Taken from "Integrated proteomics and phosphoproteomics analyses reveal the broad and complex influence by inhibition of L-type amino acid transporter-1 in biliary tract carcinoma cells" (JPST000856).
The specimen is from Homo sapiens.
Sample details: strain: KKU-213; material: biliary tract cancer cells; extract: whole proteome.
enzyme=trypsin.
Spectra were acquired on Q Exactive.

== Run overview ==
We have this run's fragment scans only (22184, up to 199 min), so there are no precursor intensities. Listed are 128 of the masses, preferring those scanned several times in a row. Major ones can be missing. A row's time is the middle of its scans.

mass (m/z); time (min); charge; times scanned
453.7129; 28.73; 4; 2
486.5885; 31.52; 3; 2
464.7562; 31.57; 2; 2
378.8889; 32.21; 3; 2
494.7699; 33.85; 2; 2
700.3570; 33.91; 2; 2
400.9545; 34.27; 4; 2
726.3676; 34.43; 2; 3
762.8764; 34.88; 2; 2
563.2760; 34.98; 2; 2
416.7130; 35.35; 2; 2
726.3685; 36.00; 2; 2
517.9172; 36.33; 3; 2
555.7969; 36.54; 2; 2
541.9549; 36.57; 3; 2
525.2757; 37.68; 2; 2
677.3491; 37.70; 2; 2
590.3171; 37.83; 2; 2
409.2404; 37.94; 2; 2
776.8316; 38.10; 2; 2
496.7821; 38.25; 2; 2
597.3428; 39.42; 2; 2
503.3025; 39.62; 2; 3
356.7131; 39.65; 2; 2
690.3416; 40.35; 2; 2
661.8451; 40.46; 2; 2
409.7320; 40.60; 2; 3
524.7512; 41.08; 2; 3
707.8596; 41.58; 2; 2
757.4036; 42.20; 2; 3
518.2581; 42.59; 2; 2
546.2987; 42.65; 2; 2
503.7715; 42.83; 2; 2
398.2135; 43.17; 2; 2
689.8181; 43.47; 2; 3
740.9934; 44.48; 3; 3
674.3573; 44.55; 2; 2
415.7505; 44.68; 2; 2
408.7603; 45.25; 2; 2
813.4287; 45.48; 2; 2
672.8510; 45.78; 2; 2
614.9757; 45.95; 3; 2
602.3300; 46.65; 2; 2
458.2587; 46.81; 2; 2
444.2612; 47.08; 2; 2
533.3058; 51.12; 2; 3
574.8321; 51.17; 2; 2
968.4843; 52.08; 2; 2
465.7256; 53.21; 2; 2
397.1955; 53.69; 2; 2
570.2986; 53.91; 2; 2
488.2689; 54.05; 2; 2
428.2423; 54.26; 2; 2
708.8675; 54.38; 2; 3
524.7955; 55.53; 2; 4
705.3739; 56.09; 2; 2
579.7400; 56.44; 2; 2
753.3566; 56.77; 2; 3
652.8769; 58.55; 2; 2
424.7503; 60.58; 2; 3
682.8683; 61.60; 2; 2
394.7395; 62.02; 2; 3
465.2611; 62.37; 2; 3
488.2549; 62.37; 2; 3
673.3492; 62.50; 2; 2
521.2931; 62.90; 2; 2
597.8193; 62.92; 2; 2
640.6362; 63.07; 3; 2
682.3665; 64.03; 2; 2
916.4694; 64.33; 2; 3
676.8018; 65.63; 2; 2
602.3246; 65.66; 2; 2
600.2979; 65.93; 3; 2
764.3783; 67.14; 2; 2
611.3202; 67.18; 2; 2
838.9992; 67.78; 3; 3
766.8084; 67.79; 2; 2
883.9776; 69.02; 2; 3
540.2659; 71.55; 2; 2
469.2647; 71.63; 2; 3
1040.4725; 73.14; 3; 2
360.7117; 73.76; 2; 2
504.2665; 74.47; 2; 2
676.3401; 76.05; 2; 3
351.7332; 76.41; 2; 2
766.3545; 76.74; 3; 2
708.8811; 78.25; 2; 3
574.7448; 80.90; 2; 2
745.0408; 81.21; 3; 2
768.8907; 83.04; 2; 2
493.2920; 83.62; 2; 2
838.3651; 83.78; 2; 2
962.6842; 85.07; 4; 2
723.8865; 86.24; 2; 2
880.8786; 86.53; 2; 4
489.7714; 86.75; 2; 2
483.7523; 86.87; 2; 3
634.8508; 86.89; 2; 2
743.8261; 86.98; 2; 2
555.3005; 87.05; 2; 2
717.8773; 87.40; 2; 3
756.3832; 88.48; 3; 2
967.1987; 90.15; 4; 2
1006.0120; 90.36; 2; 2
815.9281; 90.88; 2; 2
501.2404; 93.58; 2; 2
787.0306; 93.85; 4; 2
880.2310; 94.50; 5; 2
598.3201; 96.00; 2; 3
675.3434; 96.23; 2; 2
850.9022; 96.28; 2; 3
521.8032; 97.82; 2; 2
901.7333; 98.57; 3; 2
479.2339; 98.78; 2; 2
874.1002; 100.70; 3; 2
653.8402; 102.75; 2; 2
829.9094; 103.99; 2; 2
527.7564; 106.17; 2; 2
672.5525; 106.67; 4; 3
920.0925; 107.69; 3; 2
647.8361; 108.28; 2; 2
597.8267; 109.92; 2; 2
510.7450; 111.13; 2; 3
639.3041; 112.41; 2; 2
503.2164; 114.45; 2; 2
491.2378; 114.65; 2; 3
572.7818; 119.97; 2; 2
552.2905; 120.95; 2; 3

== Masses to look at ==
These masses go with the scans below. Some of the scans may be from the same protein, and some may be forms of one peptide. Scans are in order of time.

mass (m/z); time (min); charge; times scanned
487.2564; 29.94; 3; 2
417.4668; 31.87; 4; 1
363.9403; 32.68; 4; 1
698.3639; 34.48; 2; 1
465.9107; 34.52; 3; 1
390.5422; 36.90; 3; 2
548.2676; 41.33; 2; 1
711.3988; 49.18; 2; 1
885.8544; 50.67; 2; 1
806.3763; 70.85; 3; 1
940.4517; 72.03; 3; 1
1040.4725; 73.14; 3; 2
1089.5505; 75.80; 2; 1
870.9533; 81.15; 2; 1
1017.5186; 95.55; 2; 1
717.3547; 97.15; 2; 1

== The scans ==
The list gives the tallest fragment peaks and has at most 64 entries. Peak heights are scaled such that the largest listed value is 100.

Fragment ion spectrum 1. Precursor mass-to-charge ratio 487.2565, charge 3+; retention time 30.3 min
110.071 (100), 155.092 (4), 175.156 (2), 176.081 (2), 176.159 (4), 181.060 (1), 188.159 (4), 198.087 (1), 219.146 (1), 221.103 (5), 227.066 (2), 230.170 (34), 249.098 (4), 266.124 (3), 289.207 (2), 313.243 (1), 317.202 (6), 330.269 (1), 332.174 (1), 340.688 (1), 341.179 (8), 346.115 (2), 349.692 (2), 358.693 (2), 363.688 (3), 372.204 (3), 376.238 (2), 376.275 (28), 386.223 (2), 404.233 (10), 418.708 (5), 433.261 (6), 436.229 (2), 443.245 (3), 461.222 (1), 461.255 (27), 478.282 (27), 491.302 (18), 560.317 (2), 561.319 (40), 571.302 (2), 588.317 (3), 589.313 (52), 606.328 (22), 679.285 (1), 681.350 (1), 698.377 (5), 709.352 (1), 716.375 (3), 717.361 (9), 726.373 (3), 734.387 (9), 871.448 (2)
Ranking:
1. (tmt)-SSGQHQN(deam)DK(tmt) (very high)
Protein: Basigin (BSG, P35613)
Explained peaks:
- immonium H, 110.071
- whole tag, 230.170
- QH internal, 266.124
- a1, 289.207
- b1, 317.202
- y4-H2O++, 358.693
- b5++, 363.688
- a2, 376.238
- y1, 376.275
- b2-H2O, 386.223
- b2, 404.233
- a3, 433.261
- y5++, 436.229
- b3-H2O, 443.245
- b3, 461.255
- y2, 491.302
- a4, 561.319
- b4-H2O, 571.302
- y3-H2O, 588.317
- b4, 589.313
- y3, 606.328
- a5, 698.377
- b5-NH3, 709.352
- y4-H2O, 716.375
- y4-NH3, 717.361
- b5, 726.373
- y4, 734.387
- y5, 871.448

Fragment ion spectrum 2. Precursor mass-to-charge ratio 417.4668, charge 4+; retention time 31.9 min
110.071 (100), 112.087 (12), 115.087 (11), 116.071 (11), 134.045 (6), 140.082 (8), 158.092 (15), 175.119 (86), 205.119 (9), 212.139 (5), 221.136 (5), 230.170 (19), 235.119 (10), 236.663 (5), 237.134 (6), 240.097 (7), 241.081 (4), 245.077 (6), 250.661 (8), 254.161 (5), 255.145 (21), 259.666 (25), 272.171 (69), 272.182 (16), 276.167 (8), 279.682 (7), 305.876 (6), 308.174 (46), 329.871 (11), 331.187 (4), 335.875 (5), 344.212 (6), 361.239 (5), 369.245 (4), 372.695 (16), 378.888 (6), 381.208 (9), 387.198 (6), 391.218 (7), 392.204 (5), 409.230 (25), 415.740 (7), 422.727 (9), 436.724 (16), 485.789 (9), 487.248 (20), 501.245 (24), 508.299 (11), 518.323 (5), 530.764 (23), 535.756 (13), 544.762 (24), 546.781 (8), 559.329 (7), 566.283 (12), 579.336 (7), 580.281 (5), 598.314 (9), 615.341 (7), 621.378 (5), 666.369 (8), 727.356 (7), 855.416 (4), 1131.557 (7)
Ranking:
1. (tmt)-NRN(deam)EQESAVHPR (very high)
Protein: Drebrin-like protein (DBNL, Q9UJU6)
Explained peaks:
- immonium H, 110.071
- immonium R-NH3, 112.087
- y1-NH3, 158.092
- y1, 175.119
- y3++, 205.119
- whole tag, 230.170
- HP internal, 235.119
- VH internal, 237.134
- N(deam)E internal, 245.077
- b2++, 250.661
- y2-H2O, 254.161
- y2-NH3, 255.145
- y2, 272.171
- b3++, 308.174
- b1, 344.212
- b4++, 372.695
- y3-H2O, 391.218
- y3-NH3, 392.204
- y3, 409.230
- b5++, 436.724
- b6++, 501.245
- y4, 508.299
- b7-H2O++, 535.756
- b7++, 544.762
- y5, 579.336
- b8++, 580.281
- b3-NH3, 598.314
- b3, 615.341
- y6, 666.369
- b4-NH3, 727.356
- b5-NH3, 855.416

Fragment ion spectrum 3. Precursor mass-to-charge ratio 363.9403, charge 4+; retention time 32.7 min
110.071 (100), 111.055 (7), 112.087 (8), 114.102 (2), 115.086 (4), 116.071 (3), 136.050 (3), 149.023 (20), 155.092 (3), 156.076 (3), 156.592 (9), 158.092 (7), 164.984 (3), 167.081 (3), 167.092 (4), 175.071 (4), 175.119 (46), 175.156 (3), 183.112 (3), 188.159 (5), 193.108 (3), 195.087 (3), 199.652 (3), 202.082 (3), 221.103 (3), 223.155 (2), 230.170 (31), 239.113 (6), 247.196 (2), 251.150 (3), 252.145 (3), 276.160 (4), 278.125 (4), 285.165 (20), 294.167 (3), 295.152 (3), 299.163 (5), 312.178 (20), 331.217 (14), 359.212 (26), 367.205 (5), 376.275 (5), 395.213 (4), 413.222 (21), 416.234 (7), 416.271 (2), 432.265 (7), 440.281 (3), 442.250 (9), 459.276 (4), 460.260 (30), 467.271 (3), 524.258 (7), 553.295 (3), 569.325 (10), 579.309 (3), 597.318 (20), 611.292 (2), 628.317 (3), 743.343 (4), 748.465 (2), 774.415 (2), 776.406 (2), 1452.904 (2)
Ranking:
1. (tmt)-ETHLDSQTHR (very high)
Protein: Coiled-coil domain-containing protein 14 (CCDC14, Q49A88)
Explained peaks:
- immonium H, 110.071
- immonium R-NH3, 112.087
- y2++, 156.592
- y1-NH3, 158.092
- y1, 175.119
- TH-H2O internal, 221.103
- HL-CO internal, 223.155
- whole tag, 230.170
- TH internal, 239.113
- HL internal, 251.150
- y2-H2O, 294.167
- y2-NH3, 295.152
- b3++, 299.163
- y2, 312.178
- a1, 331.217
- b1, 359.212
- y3-H2O, 395.213
- y3, 413.222
- a2, 432.265
- b2-H2O, 442.250
- b2, 460.260
- y4-NH3, 524.258
- a3, 569.325
- b3-H2O, 579.309
- b3, 597.318
- y5-NH3, 611.292
- y5, 628.317
- y6, 743.343

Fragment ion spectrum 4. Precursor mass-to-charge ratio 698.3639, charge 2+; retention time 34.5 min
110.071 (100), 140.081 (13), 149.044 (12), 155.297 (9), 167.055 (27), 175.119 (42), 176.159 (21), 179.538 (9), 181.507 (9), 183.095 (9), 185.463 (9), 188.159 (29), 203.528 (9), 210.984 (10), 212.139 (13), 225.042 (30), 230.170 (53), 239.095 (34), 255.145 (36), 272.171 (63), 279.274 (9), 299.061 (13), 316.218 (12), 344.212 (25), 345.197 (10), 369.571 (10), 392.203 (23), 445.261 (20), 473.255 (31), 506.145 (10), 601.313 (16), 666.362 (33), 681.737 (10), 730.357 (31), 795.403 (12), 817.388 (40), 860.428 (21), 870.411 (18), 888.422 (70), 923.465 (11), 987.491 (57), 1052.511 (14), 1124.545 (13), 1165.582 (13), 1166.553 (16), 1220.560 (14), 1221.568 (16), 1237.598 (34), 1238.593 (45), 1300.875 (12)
Relative to scan 2, the neutral mass is about 271.12 Da lighter. Recurring here: scan 2's b1, y1, y2 and y6.
Ranking:
1. (tmt)-NEQESAVHPR (very high)
Protein: Drebrin-like protein (DBNL, Q9UJU6)
Explained peaks:
- immonium H, 110.071
- y1, 175.119
- whole tag, 230.170
- y2-NH3, 255.145
- y2, 272.171
- a1, 316.218
- b1, 344.212
- y3-NH3, 392.203
- a2, 445.261
- b2, 473.255
- b3, 601.313
- y6, 666.362
- b4, 730.357
- y7, 795.403
- b5, 817.388
- a6, 860.428
- b6-H2O, 870.411
- b6, 888.422
- y8, 923.465
- b7, 987.491
- y9, 1052.511
- b8, 1124.545

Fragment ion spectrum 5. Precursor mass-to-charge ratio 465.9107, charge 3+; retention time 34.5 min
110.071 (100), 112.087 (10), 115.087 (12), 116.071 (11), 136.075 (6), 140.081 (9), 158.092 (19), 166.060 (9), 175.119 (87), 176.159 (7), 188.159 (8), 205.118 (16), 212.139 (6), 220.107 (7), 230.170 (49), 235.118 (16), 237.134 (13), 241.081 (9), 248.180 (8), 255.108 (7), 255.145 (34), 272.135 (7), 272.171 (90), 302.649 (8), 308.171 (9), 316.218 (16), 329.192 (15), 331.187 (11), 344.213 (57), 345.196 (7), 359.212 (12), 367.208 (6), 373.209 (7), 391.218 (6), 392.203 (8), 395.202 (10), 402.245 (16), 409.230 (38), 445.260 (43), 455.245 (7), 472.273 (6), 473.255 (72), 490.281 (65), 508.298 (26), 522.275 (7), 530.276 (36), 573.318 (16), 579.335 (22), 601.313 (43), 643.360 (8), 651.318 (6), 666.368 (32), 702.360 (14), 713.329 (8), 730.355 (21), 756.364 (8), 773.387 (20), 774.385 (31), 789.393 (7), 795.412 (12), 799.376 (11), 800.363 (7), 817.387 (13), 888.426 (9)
The same neutral mass as scan 4, in a different charge state and at about the same time. Recurring here: scan 4's b3, b4, b5, b6, y1, y2, y6 and y7.
Ranking:
1. (tmt)-NEQESAVHPR (very high)
Protein: Drebrin-like protein (DBNL, Q9UJU6)
Explained peaks:
- immonium H, 110.071
- immonium R-NH3, 112.087
- y1-NH3, 158.092
- y1, 175.119
- y3++, 205.118
- whole tag, 230.170
- HP internal, 235.118
- VH internal, 237.134
- y2-NH3, 255.145
- y2, 272.171
- AVH internal, 308.171
- a1, 316.218
- b1, 344.213
- y3-H2O, 391.218
- y3-NH3, 392.203
- SAVH internal, 395.202
- y3, 409.230
- a2, 445.260
- b2-H2O, 455.245
- b2, 473.255
- y4, 508.298
- a3, 573.318
- y5, 579.335
- b3, 601.313
- y6, 666.368
- a4, 702.360
- b4-NH3, 713.329
- b4, 730.355
- a5, 789.393
- y7, 795.412
- b5-H2O, 799.376
- b5-NH3, 800.363
- b5, 817.387
- b6, 888.426

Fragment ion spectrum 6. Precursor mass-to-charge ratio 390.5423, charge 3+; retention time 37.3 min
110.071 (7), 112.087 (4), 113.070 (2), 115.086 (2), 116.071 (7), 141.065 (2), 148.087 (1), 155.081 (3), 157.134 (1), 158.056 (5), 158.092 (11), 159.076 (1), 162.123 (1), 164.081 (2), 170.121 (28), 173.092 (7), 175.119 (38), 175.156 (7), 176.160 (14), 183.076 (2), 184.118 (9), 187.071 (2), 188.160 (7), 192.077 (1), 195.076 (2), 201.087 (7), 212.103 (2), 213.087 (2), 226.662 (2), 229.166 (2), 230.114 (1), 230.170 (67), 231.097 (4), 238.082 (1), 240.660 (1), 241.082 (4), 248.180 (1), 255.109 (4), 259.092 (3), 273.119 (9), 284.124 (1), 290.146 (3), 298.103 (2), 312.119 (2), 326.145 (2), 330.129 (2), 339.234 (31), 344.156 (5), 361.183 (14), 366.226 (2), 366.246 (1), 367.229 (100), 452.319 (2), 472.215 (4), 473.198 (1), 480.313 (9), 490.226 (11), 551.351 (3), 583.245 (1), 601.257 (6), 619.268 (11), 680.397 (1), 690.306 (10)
Ranking:
1. (tmt)-HIAEEADR (very high)
Protein: Isoform 2 of Tropomyosin alpha-3 chain (TPM3, P06753-2) (or a close relative)
Explained peaks:
- immonium H, 110.071
- immonium R-NH3, 112.087
- y1-NH3, 158.092
- AD-CO internal, 159.076
- AE-CO internal, 173.092
- y1, 175.119
- AE-H2O internal, 183.076
- b1++, 184.118
- AD internal, 187.071
- AE internal, 201.087
- whole tag, 230.170
- EE-CO internal, 231.097
- b2++, 240.660
- EE-H2O internal, 241.082
- EE internal, 259.092
- y2-NH3, 273.119
- y2, 290.146
- AEE-H2O internal, 312.119
- AEE internal, 330.129
- a1, 339.234
- y3-NH3, 344.156
- y3, 361.183
- b1, 367.229
- a2, 452.319
- y4-H2O, 472.215
- y4-NH3, 473.198
- b2, 480.313
- y4, 490.226
- b3, 551.351
- y5-H2O, 601.257
- y5, 619.268
- b4, 680.397
- y6, 690.306

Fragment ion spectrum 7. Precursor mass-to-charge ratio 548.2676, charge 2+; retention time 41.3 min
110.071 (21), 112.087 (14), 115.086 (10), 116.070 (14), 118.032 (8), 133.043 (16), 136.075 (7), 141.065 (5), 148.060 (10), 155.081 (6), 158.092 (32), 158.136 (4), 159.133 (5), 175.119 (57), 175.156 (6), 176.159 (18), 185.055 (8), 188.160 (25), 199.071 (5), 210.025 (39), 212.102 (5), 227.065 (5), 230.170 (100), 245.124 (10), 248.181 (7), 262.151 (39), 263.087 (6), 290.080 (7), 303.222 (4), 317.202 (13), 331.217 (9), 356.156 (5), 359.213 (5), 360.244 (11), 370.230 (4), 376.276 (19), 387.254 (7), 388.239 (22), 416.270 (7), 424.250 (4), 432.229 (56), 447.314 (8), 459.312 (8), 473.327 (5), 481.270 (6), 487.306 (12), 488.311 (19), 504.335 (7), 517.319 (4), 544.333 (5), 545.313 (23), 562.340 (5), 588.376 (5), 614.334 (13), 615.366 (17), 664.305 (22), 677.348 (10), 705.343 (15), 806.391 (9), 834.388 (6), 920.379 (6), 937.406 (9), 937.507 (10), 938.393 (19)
Ranking:
1. (tmt)-SDLC(cam)ESR (very high)
Protein: Pericentrin (PCNT, O95613)
Explained peaks:
- immonium R-NH3, 112.087
- immonium C(cam), 133.043
- y1-NH3, 158.092
- y1, 175.119
- whole tag, 230.170
- y2-NH3, 245.124
- y2, 262.151
- b1, 317.202
- b2, 432.229
- a3, 517.319
- b3, 545.313
- y5, 664.305
- a4, 677.348
- b4, 705.343
- a5, 806.391
- b5, 834.388

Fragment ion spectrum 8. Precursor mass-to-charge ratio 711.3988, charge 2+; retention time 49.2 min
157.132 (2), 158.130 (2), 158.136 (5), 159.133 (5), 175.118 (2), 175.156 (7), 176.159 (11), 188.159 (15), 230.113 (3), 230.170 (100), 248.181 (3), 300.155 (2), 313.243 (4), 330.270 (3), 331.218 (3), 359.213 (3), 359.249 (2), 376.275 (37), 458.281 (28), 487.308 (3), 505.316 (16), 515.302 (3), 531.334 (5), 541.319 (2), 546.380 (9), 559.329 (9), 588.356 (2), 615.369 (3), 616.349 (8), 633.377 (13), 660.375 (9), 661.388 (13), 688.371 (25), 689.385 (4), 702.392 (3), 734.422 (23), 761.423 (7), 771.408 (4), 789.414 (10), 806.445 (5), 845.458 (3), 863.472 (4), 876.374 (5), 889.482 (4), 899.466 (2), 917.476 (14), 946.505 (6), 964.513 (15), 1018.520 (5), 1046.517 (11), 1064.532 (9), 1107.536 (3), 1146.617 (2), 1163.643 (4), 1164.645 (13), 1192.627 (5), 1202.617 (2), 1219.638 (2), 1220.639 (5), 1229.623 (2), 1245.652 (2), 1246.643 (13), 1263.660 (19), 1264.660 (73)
Ranking:
1. (tmt)-TLSEEQEK(tmt) (high)
Protein: Pericentrin (PCNT, O95613)
Explained peaks:
- whole tag, 230.170
- b1, 331.218
- y1-NH3, 359.249
- y1, 376.275
- y2-H2O, 487.308
- y2, 505.316
- b3, 531.334
- y3-H2O, 615.369
- y3-NH3, 616.349
- y3, 633.377
- b4, 660.375
- precursor-H2O++, 702.392
- a5, 761.423
- b5-H2O, 771.408
- b5, 789.414
- a6, 889.482
- b6-H2O, 899.466
- b6, 917.476
- a7, 1018.520
- b7, 1046.517

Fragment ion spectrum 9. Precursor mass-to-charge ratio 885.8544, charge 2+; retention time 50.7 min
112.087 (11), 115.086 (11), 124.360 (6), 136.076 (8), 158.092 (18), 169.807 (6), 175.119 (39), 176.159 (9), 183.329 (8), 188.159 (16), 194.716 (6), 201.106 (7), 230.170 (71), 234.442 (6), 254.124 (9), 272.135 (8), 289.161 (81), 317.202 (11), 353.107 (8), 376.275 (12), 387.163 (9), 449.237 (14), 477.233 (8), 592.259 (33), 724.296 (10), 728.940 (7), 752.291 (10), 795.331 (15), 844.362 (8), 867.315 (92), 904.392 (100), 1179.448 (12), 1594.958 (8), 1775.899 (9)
Ranking:
1. (tmt)-SC(cam)DC(cam)DPMGSQDGGR (very high)
Protein: Laminin subunit beta-2 (LAMB2, P55268)
Explained peaks:
- immonium R-NH3, 112.087
- y1-NH3, 158.092
- y1, 175.119
- whole tag, 230.170
- y3-NH3, 272.135
- y3, 289.161
- b1, 317.202
- y4-NH3, 387.163
- a2, 449.237
- b2, 477.233
- b3, 592.259
- a4, 724.296
- b4, 752.291
- b5, 867.315
- y9, 904.392
- y11, 1179.448

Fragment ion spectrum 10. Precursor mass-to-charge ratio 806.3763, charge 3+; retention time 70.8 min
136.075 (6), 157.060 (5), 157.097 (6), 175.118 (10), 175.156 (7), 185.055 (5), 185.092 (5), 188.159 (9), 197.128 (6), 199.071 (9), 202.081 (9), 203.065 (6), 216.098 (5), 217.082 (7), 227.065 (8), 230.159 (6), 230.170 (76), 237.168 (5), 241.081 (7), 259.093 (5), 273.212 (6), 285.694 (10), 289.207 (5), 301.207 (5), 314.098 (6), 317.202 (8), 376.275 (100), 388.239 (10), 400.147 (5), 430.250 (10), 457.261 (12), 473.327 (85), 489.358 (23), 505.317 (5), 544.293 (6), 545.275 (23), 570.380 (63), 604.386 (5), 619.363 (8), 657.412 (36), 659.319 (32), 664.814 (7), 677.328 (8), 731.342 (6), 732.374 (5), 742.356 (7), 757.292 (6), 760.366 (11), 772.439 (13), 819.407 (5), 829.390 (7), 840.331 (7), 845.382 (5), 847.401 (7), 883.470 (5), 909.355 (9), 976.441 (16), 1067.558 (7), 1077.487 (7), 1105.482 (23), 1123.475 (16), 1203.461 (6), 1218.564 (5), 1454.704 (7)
Ranking:
1. (tmt)-SAS(ph)SDTSEELNSQDSPPK(tmt) (moderate)
2. (tmt)-SASS(ph)DTSEELNSQDSPPK(tmt) (very low)
3. (tmt)-SASSDT(ph)SEELNSQDSPPK(tmt) (very low)
Localization is not certain.
Protein: Na(+)/H(+) exchange regulatory cofactor NHE-RF1 (NHERF1, O14745)
Explained peaks, assuming the first:
- SP-CO internal, 157.097
- SD-H2O internal, 185.055
- SP internal, 185.092
- DT-H2O internal, 199.071
- NS internal, 202.081
- SD internal, 203.065
- SQ internal, 216.098
- DT internal, 217.082
- whole tag, 230.170
- y2++, 237.168
- EE-H2O internal, 241.081
- EE internal, 259.093
- y3++, 285.694
- a1, 289.207
- b1, 317.202
- y1, 376.275
- b2, 388.239
- b3-H3PO4, 457.261
- y2, 473.327
- b4-H3PO4, 544.293
- y3, 570.380
- y4, 657.412
- b5-H3PO4, 659.319
- b5, 757.292
- b6-H3PO4, 760.366
- y5, 772.439
- b6-H2O, 840.331
- b7-H3PO4, 847.401
- y6-NH3, 883.470
- b8-H3PO4, 976.441
- b9-H3PO4, 1105.482
- b9, 1203.461
- b10-H3PO4, 1218.564

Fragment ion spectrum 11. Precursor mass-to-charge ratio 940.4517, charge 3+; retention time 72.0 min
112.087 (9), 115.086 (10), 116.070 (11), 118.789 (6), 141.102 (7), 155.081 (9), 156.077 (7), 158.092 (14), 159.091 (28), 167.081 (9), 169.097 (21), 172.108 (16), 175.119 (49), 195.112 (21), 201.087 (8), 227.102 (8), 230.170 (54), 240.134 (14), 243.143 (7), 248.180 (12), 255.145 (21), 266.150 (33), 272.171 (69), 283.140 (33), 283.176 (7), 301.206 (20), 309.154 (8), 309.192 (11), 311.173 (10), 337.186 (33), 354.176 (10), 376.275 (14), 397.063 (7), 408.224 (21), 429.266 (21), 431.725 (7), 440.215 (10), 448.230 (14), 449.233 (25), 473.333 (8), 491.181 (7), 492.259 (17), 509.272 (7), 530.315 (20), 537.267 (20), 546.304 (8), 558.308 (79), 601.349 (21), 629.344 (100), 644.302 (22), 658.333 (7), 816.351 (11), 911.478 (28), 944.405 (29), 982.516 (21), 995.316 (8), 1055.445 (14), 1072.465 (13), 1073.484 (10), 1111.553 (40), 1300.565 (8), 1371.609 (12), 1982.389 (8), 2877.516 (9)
Ranking:
1. (tmt)-AQEAPGQAEPPAAAEVQGAGN(deam)ENEPR picked at isotope +1 (high)
Protein: Na(+)/H(+) exchange regulatory cofactor NHE-RF1 (NHERF1, O14745)
Explained peaks:
- immonium R-NH3, 112.087
- AP-CO internal, 141.102
- PG internal, 155.081
- y1-NH3, 158.092
- AP internal, 169.097
- y1, 175.119
- PP internal, 195.112
- EA internal, 201.087
- EP internal, 227.102
- whole tag, 230.170
- PAA internal, 240.134
- y2-NH3, 255.145
- PPA internal, 266.150
- y2, 272.171
- PGQ internal, 283.140
- b1, 301.206
- PAAA internal, 311.173
- PPAA internal, 337.186
- APGQ internal, 354.176
- PPAAA internal, 408.224
- b2, 429.266
- PAAAE internal, 440.215
- a3, 530.315
- PPAAAE internal, 537.267
- b3, 558.308
- a4, 601.349
- b4, 629.344
- y5, 644.302
- y7, 816.351
- b7, 911.478
- y9, 944.405
- b8, 982.516
- y10-NH3, 1055.445
- y10, 1072.465
- b9, 1111.553
- y12, 1300.565
- y13, 1371.609

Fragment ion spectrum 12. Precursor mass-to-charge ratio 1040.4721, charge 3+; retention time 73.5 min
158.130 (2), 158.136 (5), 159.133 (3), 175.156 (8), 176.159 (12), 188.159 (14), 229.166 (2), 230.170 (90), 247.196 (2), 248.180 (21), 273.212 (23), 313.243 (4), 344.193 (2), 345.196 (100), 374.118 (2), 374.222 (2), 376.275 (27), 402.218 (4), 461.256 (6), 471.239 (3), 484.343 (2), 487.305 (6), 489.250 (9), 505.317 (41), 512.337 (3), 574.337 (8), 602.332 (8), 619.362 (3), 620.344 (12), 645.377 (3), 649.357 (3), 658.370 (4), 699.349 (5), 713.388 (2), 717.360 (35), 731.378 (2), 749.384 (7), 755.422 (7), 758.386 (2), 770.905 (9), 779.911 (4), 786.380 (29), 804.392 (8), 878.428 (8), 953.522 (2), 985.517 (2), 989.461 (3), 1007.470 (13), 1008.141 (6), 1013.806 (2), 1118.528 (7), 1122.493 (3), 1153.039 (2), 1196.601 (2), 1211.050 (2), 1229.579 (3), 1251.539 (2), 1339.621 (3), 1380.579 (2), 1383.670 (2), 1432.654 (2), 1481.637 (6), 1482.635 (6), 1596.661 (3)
Ranking:
1. (tmt)-N(deam)GS(ph)LDSPGK(tmt)QDTEEDEEEDEK(tmt) (high)
Protein: Nuclear migration protein nudC (NUDC, Q9Y266)
Explained peaks:
- whole tag, 230.170
- b1, 345.196
- EED internal, 374.118
- a2, 374.222
- y1, 376.275
- b2, 402.218
- b3-H3PO4, 471.239
- y2-H2O, 487.305
- y2, 505.317
- PGK(tmt) internal, 512.337
- y3-H2O, 602.332
- y3, 620.344
- b9-H3PO4++, 649.357
- GK(tmt)QD internal, 658.370
- b5-H3PO4, 699.349
- b10-H3PO4++, 713.388
- y4-H2O, 731.378
- y4, 749.384
- PGK(tmt)QD internal, 755.422
- b11-H3PO4++, 770.905
- b6-H3PO4, 786.380
- y5, 878.428
- y6-H2O, 989.461
- y6, 1007.470
- y15++, 1118.528
- y7, 1122.493
- y16-H2O++, 1153.039
- y17-NH3++, 1211.050
- y8, 1251.539
- y9, 1380.579
- y10, 1481.637
- y10 M+1, 1482.635
- y11, 1596.661

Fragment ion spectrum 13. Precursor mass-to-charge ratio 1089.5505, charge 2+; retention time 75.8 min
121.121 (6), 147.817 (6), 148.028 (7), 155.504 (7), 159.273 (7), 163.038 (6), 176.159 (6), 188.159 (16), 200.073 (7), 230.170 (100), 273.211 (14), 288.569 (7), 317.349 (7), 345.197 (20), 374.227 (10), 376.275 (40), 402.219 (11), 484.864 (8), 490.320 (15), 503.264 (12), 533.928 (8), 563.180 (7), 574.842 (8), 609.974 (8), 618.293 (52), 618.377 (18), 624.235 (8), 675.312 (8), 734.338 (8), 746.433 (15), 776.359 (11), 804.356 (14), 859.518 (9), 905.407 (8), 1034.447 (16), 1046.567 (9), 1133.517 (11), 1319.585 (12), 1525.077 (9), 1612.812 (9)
Ranking:
1. (tmt)-DGTDGETEVGEIQQNK(tmt) (very high)
Protein: Zinc finger CCHC domain-containing protein 8 (ZCCHC8, Q6NZY4)
Explained peaks:
- whole tag, 230.170
- b1, 345.197
- a2, 374.227
- y1, 376.275
- b2, 402.219
- y2, 490.320
- b3, 503.264
- b4, 618.293
- y3, 618.377
- b5, 675.312
- y4, 746.433
- a6, 776.359
- b6, 804.356
- y5, 859.518
- b7, 905.407
- b8, 1034.447
- b9, 1133.517
- b11, 1319.585

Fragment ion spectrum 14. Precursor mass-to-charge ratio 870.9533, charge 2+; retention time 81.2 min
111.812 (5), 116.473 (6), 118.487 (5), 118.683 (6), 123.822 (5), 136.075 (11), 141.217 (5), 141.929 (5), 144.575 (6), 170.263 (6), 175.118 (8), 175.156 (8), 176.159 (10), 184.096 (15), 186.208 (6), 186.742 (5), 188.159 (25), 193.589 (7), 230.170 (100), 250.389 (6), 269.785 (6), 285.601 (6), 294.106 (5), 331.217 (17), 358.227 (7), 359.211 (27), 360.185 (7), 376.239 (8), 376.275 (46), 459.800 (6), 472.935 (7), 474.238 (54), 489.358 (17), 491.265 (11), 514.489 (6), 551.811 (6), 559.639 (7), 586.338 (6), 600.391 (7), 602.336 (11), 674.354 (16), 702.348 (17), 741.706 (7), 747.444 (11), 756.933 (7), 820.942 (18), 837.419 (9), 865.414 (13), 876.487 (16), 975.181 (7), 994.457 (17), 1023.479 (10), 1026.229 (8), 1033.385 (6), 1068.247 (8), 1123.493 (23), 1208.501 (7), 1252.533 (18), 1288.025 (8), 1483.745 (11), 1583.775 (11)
Ranking:
1. (tmt)-EDK(succ)YEEEIK(tmt) (high)
Protein: Isoform 2 of Tropomyosin alpha-3 chain (TPM3, P06753-2) (or a close relative)
Explained peaks:
- immonium Y, 136.075
- whole tag, 230.170
- a1, 331.217
- b1, 359.211
- y1, 376.275
- b2, 474.238
- y2, 489.358
- y3-H2O, 600.391
- a3, 674.354
- b3, 702.348
- y4, 747.444
- a4, 837.419
- b4, 865.414
- y5, 876.487
- b5, 994.457
- b6, 1123.493
- b7, 1252.533

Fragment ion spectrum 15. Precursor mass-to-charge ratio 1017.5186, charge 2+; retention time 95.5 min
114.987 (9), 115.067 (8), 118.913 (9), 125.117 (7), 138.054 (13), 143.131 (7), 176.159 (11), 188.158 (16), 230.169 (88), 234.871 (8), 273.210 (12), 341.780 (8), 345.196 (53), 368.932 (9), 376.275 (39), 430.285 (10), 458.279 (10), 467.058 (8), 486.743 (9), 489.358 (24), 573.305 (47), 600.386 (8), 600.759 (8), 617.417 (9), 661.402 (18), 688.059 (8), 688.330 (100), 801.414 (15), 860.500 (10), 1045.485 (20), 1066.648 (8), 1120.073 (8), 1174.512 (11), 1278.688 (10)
Ranking:
1. (tmt)-DLDDIEDENEQLK(tmt) (very high)
Protein: PRKC apoptosis WT1 regulator protein (PAWR, Q96IZ0)
Explained peaks:
- whole tag, 230.169
- b1, 345.196
- y1, 376.275
- a2, 430.285
- b2, 458.279
- y2, 489.358
- b3, 573.305
- y3-NH3, 600.386
- y3, 617.417
- b4, 688.330
- b5, 801.414
- y5, 860.500
- b7, 1045.485

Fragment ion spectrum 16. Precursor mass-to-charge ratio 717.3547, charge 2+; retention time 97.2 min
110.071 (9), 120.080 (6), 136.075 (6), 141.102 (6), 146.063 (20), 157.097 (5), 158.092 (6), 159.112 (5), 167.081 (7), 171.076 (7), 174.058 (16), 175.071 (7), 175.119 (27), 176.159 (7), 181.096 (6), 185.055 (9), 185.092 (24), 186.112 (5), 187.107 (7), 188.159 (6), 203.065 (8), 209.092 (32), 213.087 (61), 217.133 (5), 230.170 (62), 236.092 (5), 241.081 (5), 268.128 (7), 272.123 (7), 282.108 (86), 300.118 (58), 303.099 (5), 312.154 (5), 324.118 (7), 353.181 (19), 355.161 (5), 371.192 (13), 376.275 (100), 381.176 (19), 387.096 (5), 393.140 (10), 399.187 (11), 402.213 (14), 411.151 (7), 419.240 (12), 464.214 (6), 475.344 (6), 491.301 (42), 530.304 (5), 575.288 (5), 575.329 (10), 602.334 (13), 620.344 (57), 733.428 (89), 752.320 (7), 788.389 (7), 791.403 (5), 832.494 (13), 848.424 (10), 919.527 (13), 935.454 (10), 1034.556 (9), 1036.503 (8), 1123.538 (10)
Ranking:
1. (ac)-MEPDSVIEDK(tmt) (very high)
Protein: F-box/WD repeat-containing protein 11 (FBXW11, Q9UKB1)
Explained peaks:
- a1, 146.063
- b1, 174.058
- whole tag, 230.170
- PDS-H2O internal, 282.108
- PDS internal, 300.118
- b2, 303.099
- y1, 376.275
- PDSV internal, 399.187
- y2, 491.301
- y3-H2O, 602.334
- y3, 620.344
- y4, 733.428
- y5, 832.494
- y6, 919.527
- y7, 1034.556

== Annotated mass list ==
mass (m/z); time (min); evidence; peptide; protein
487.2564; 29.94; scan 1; (tmt)-SSGQHQN(deam)DK(tmt); BSG
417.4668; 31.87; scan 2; (tmt)-NRN(deam)EQESAVHPR; DBNL
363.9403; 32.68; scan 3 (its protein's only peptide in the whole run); (tmt)-ETHLDSQTHR; CCDC14 (rests on one peptide)
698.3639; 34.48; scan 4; (tmt)-NEQESAVHPR; DBNL
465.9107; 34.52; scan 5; (tmt)-NEQESAVHPR; DBNL
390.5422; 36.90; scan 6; (tmt)-HIAEEADR; TPM3 (or a close relative)
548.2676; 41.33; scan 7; (tmt)-SDLC(cam)ESR; PCNT
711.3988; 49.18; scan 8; (tmt)-TLSEEQEK(tmt); PCNT
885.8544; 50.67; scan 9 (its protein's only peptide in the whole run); (tmt)-SC(cam)DC(cam)DPMGSQDGGR; LAMB2 (rests on one peptide)
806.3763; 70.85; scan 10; (tmt)-SAS(ph)SDTSEELNSQDSPPK(tmt) (site uncertain); NHERF1
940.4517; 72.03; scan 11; (tmt)-AQEAPGQAEPPAAAEVQGAGN(deam)ENEPR picked at isotope +1; NHERF1
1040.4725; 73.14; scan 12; (tmt)-N(deam)GS(ph)LDSPGK(tmt)QDTEEDEEEDEK(tmt); NUDC
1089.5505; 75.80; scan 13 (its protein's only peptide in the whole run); (tmt)-DGTDGETEVGEIQQNK(tmt); ZCCHC8 (rests on one peptide)
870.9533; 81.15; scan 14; (tmt)-EDK(succ)YEEEIK(tmt); TPM3 (or a close relative)
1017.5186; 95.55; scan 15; (tmt)-DLDDIEDENEQLK(tmt); PAWR
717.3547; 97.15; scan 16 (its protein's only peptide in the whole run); (ac)-MEPDSVIEDK(tmt); FBXW11 (rests on one peptide)

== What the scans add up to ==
- Scans 2, 4 and 5: 2 peptides of Drebrin-like protein (DBNL, Q9UJU6). These scans cover residues 247-258 of its 430 residues.
- Scans 6 and 14: 2 peptides of Isoform 2 of Tropomyosin alpha-3 chain (TPM3, P06753-2). These scans cover residues 117-124 and 182-190 of its 248 residues. Each could also come from a close relative.
- Scans 7 and 8: 2 peptides of Pericentrin (PCNT, O95613). These scans cover residues 2584-2591 and 2611-2617 of its 3336 residues.
- Scans 10 and 11: 2 peptides of Na(+)/H(+) exchange regulatory cofactor NHE-RF1 (NHERF1, O14745). These scans cover residues 113-138 and 288-305 of its 358 residues.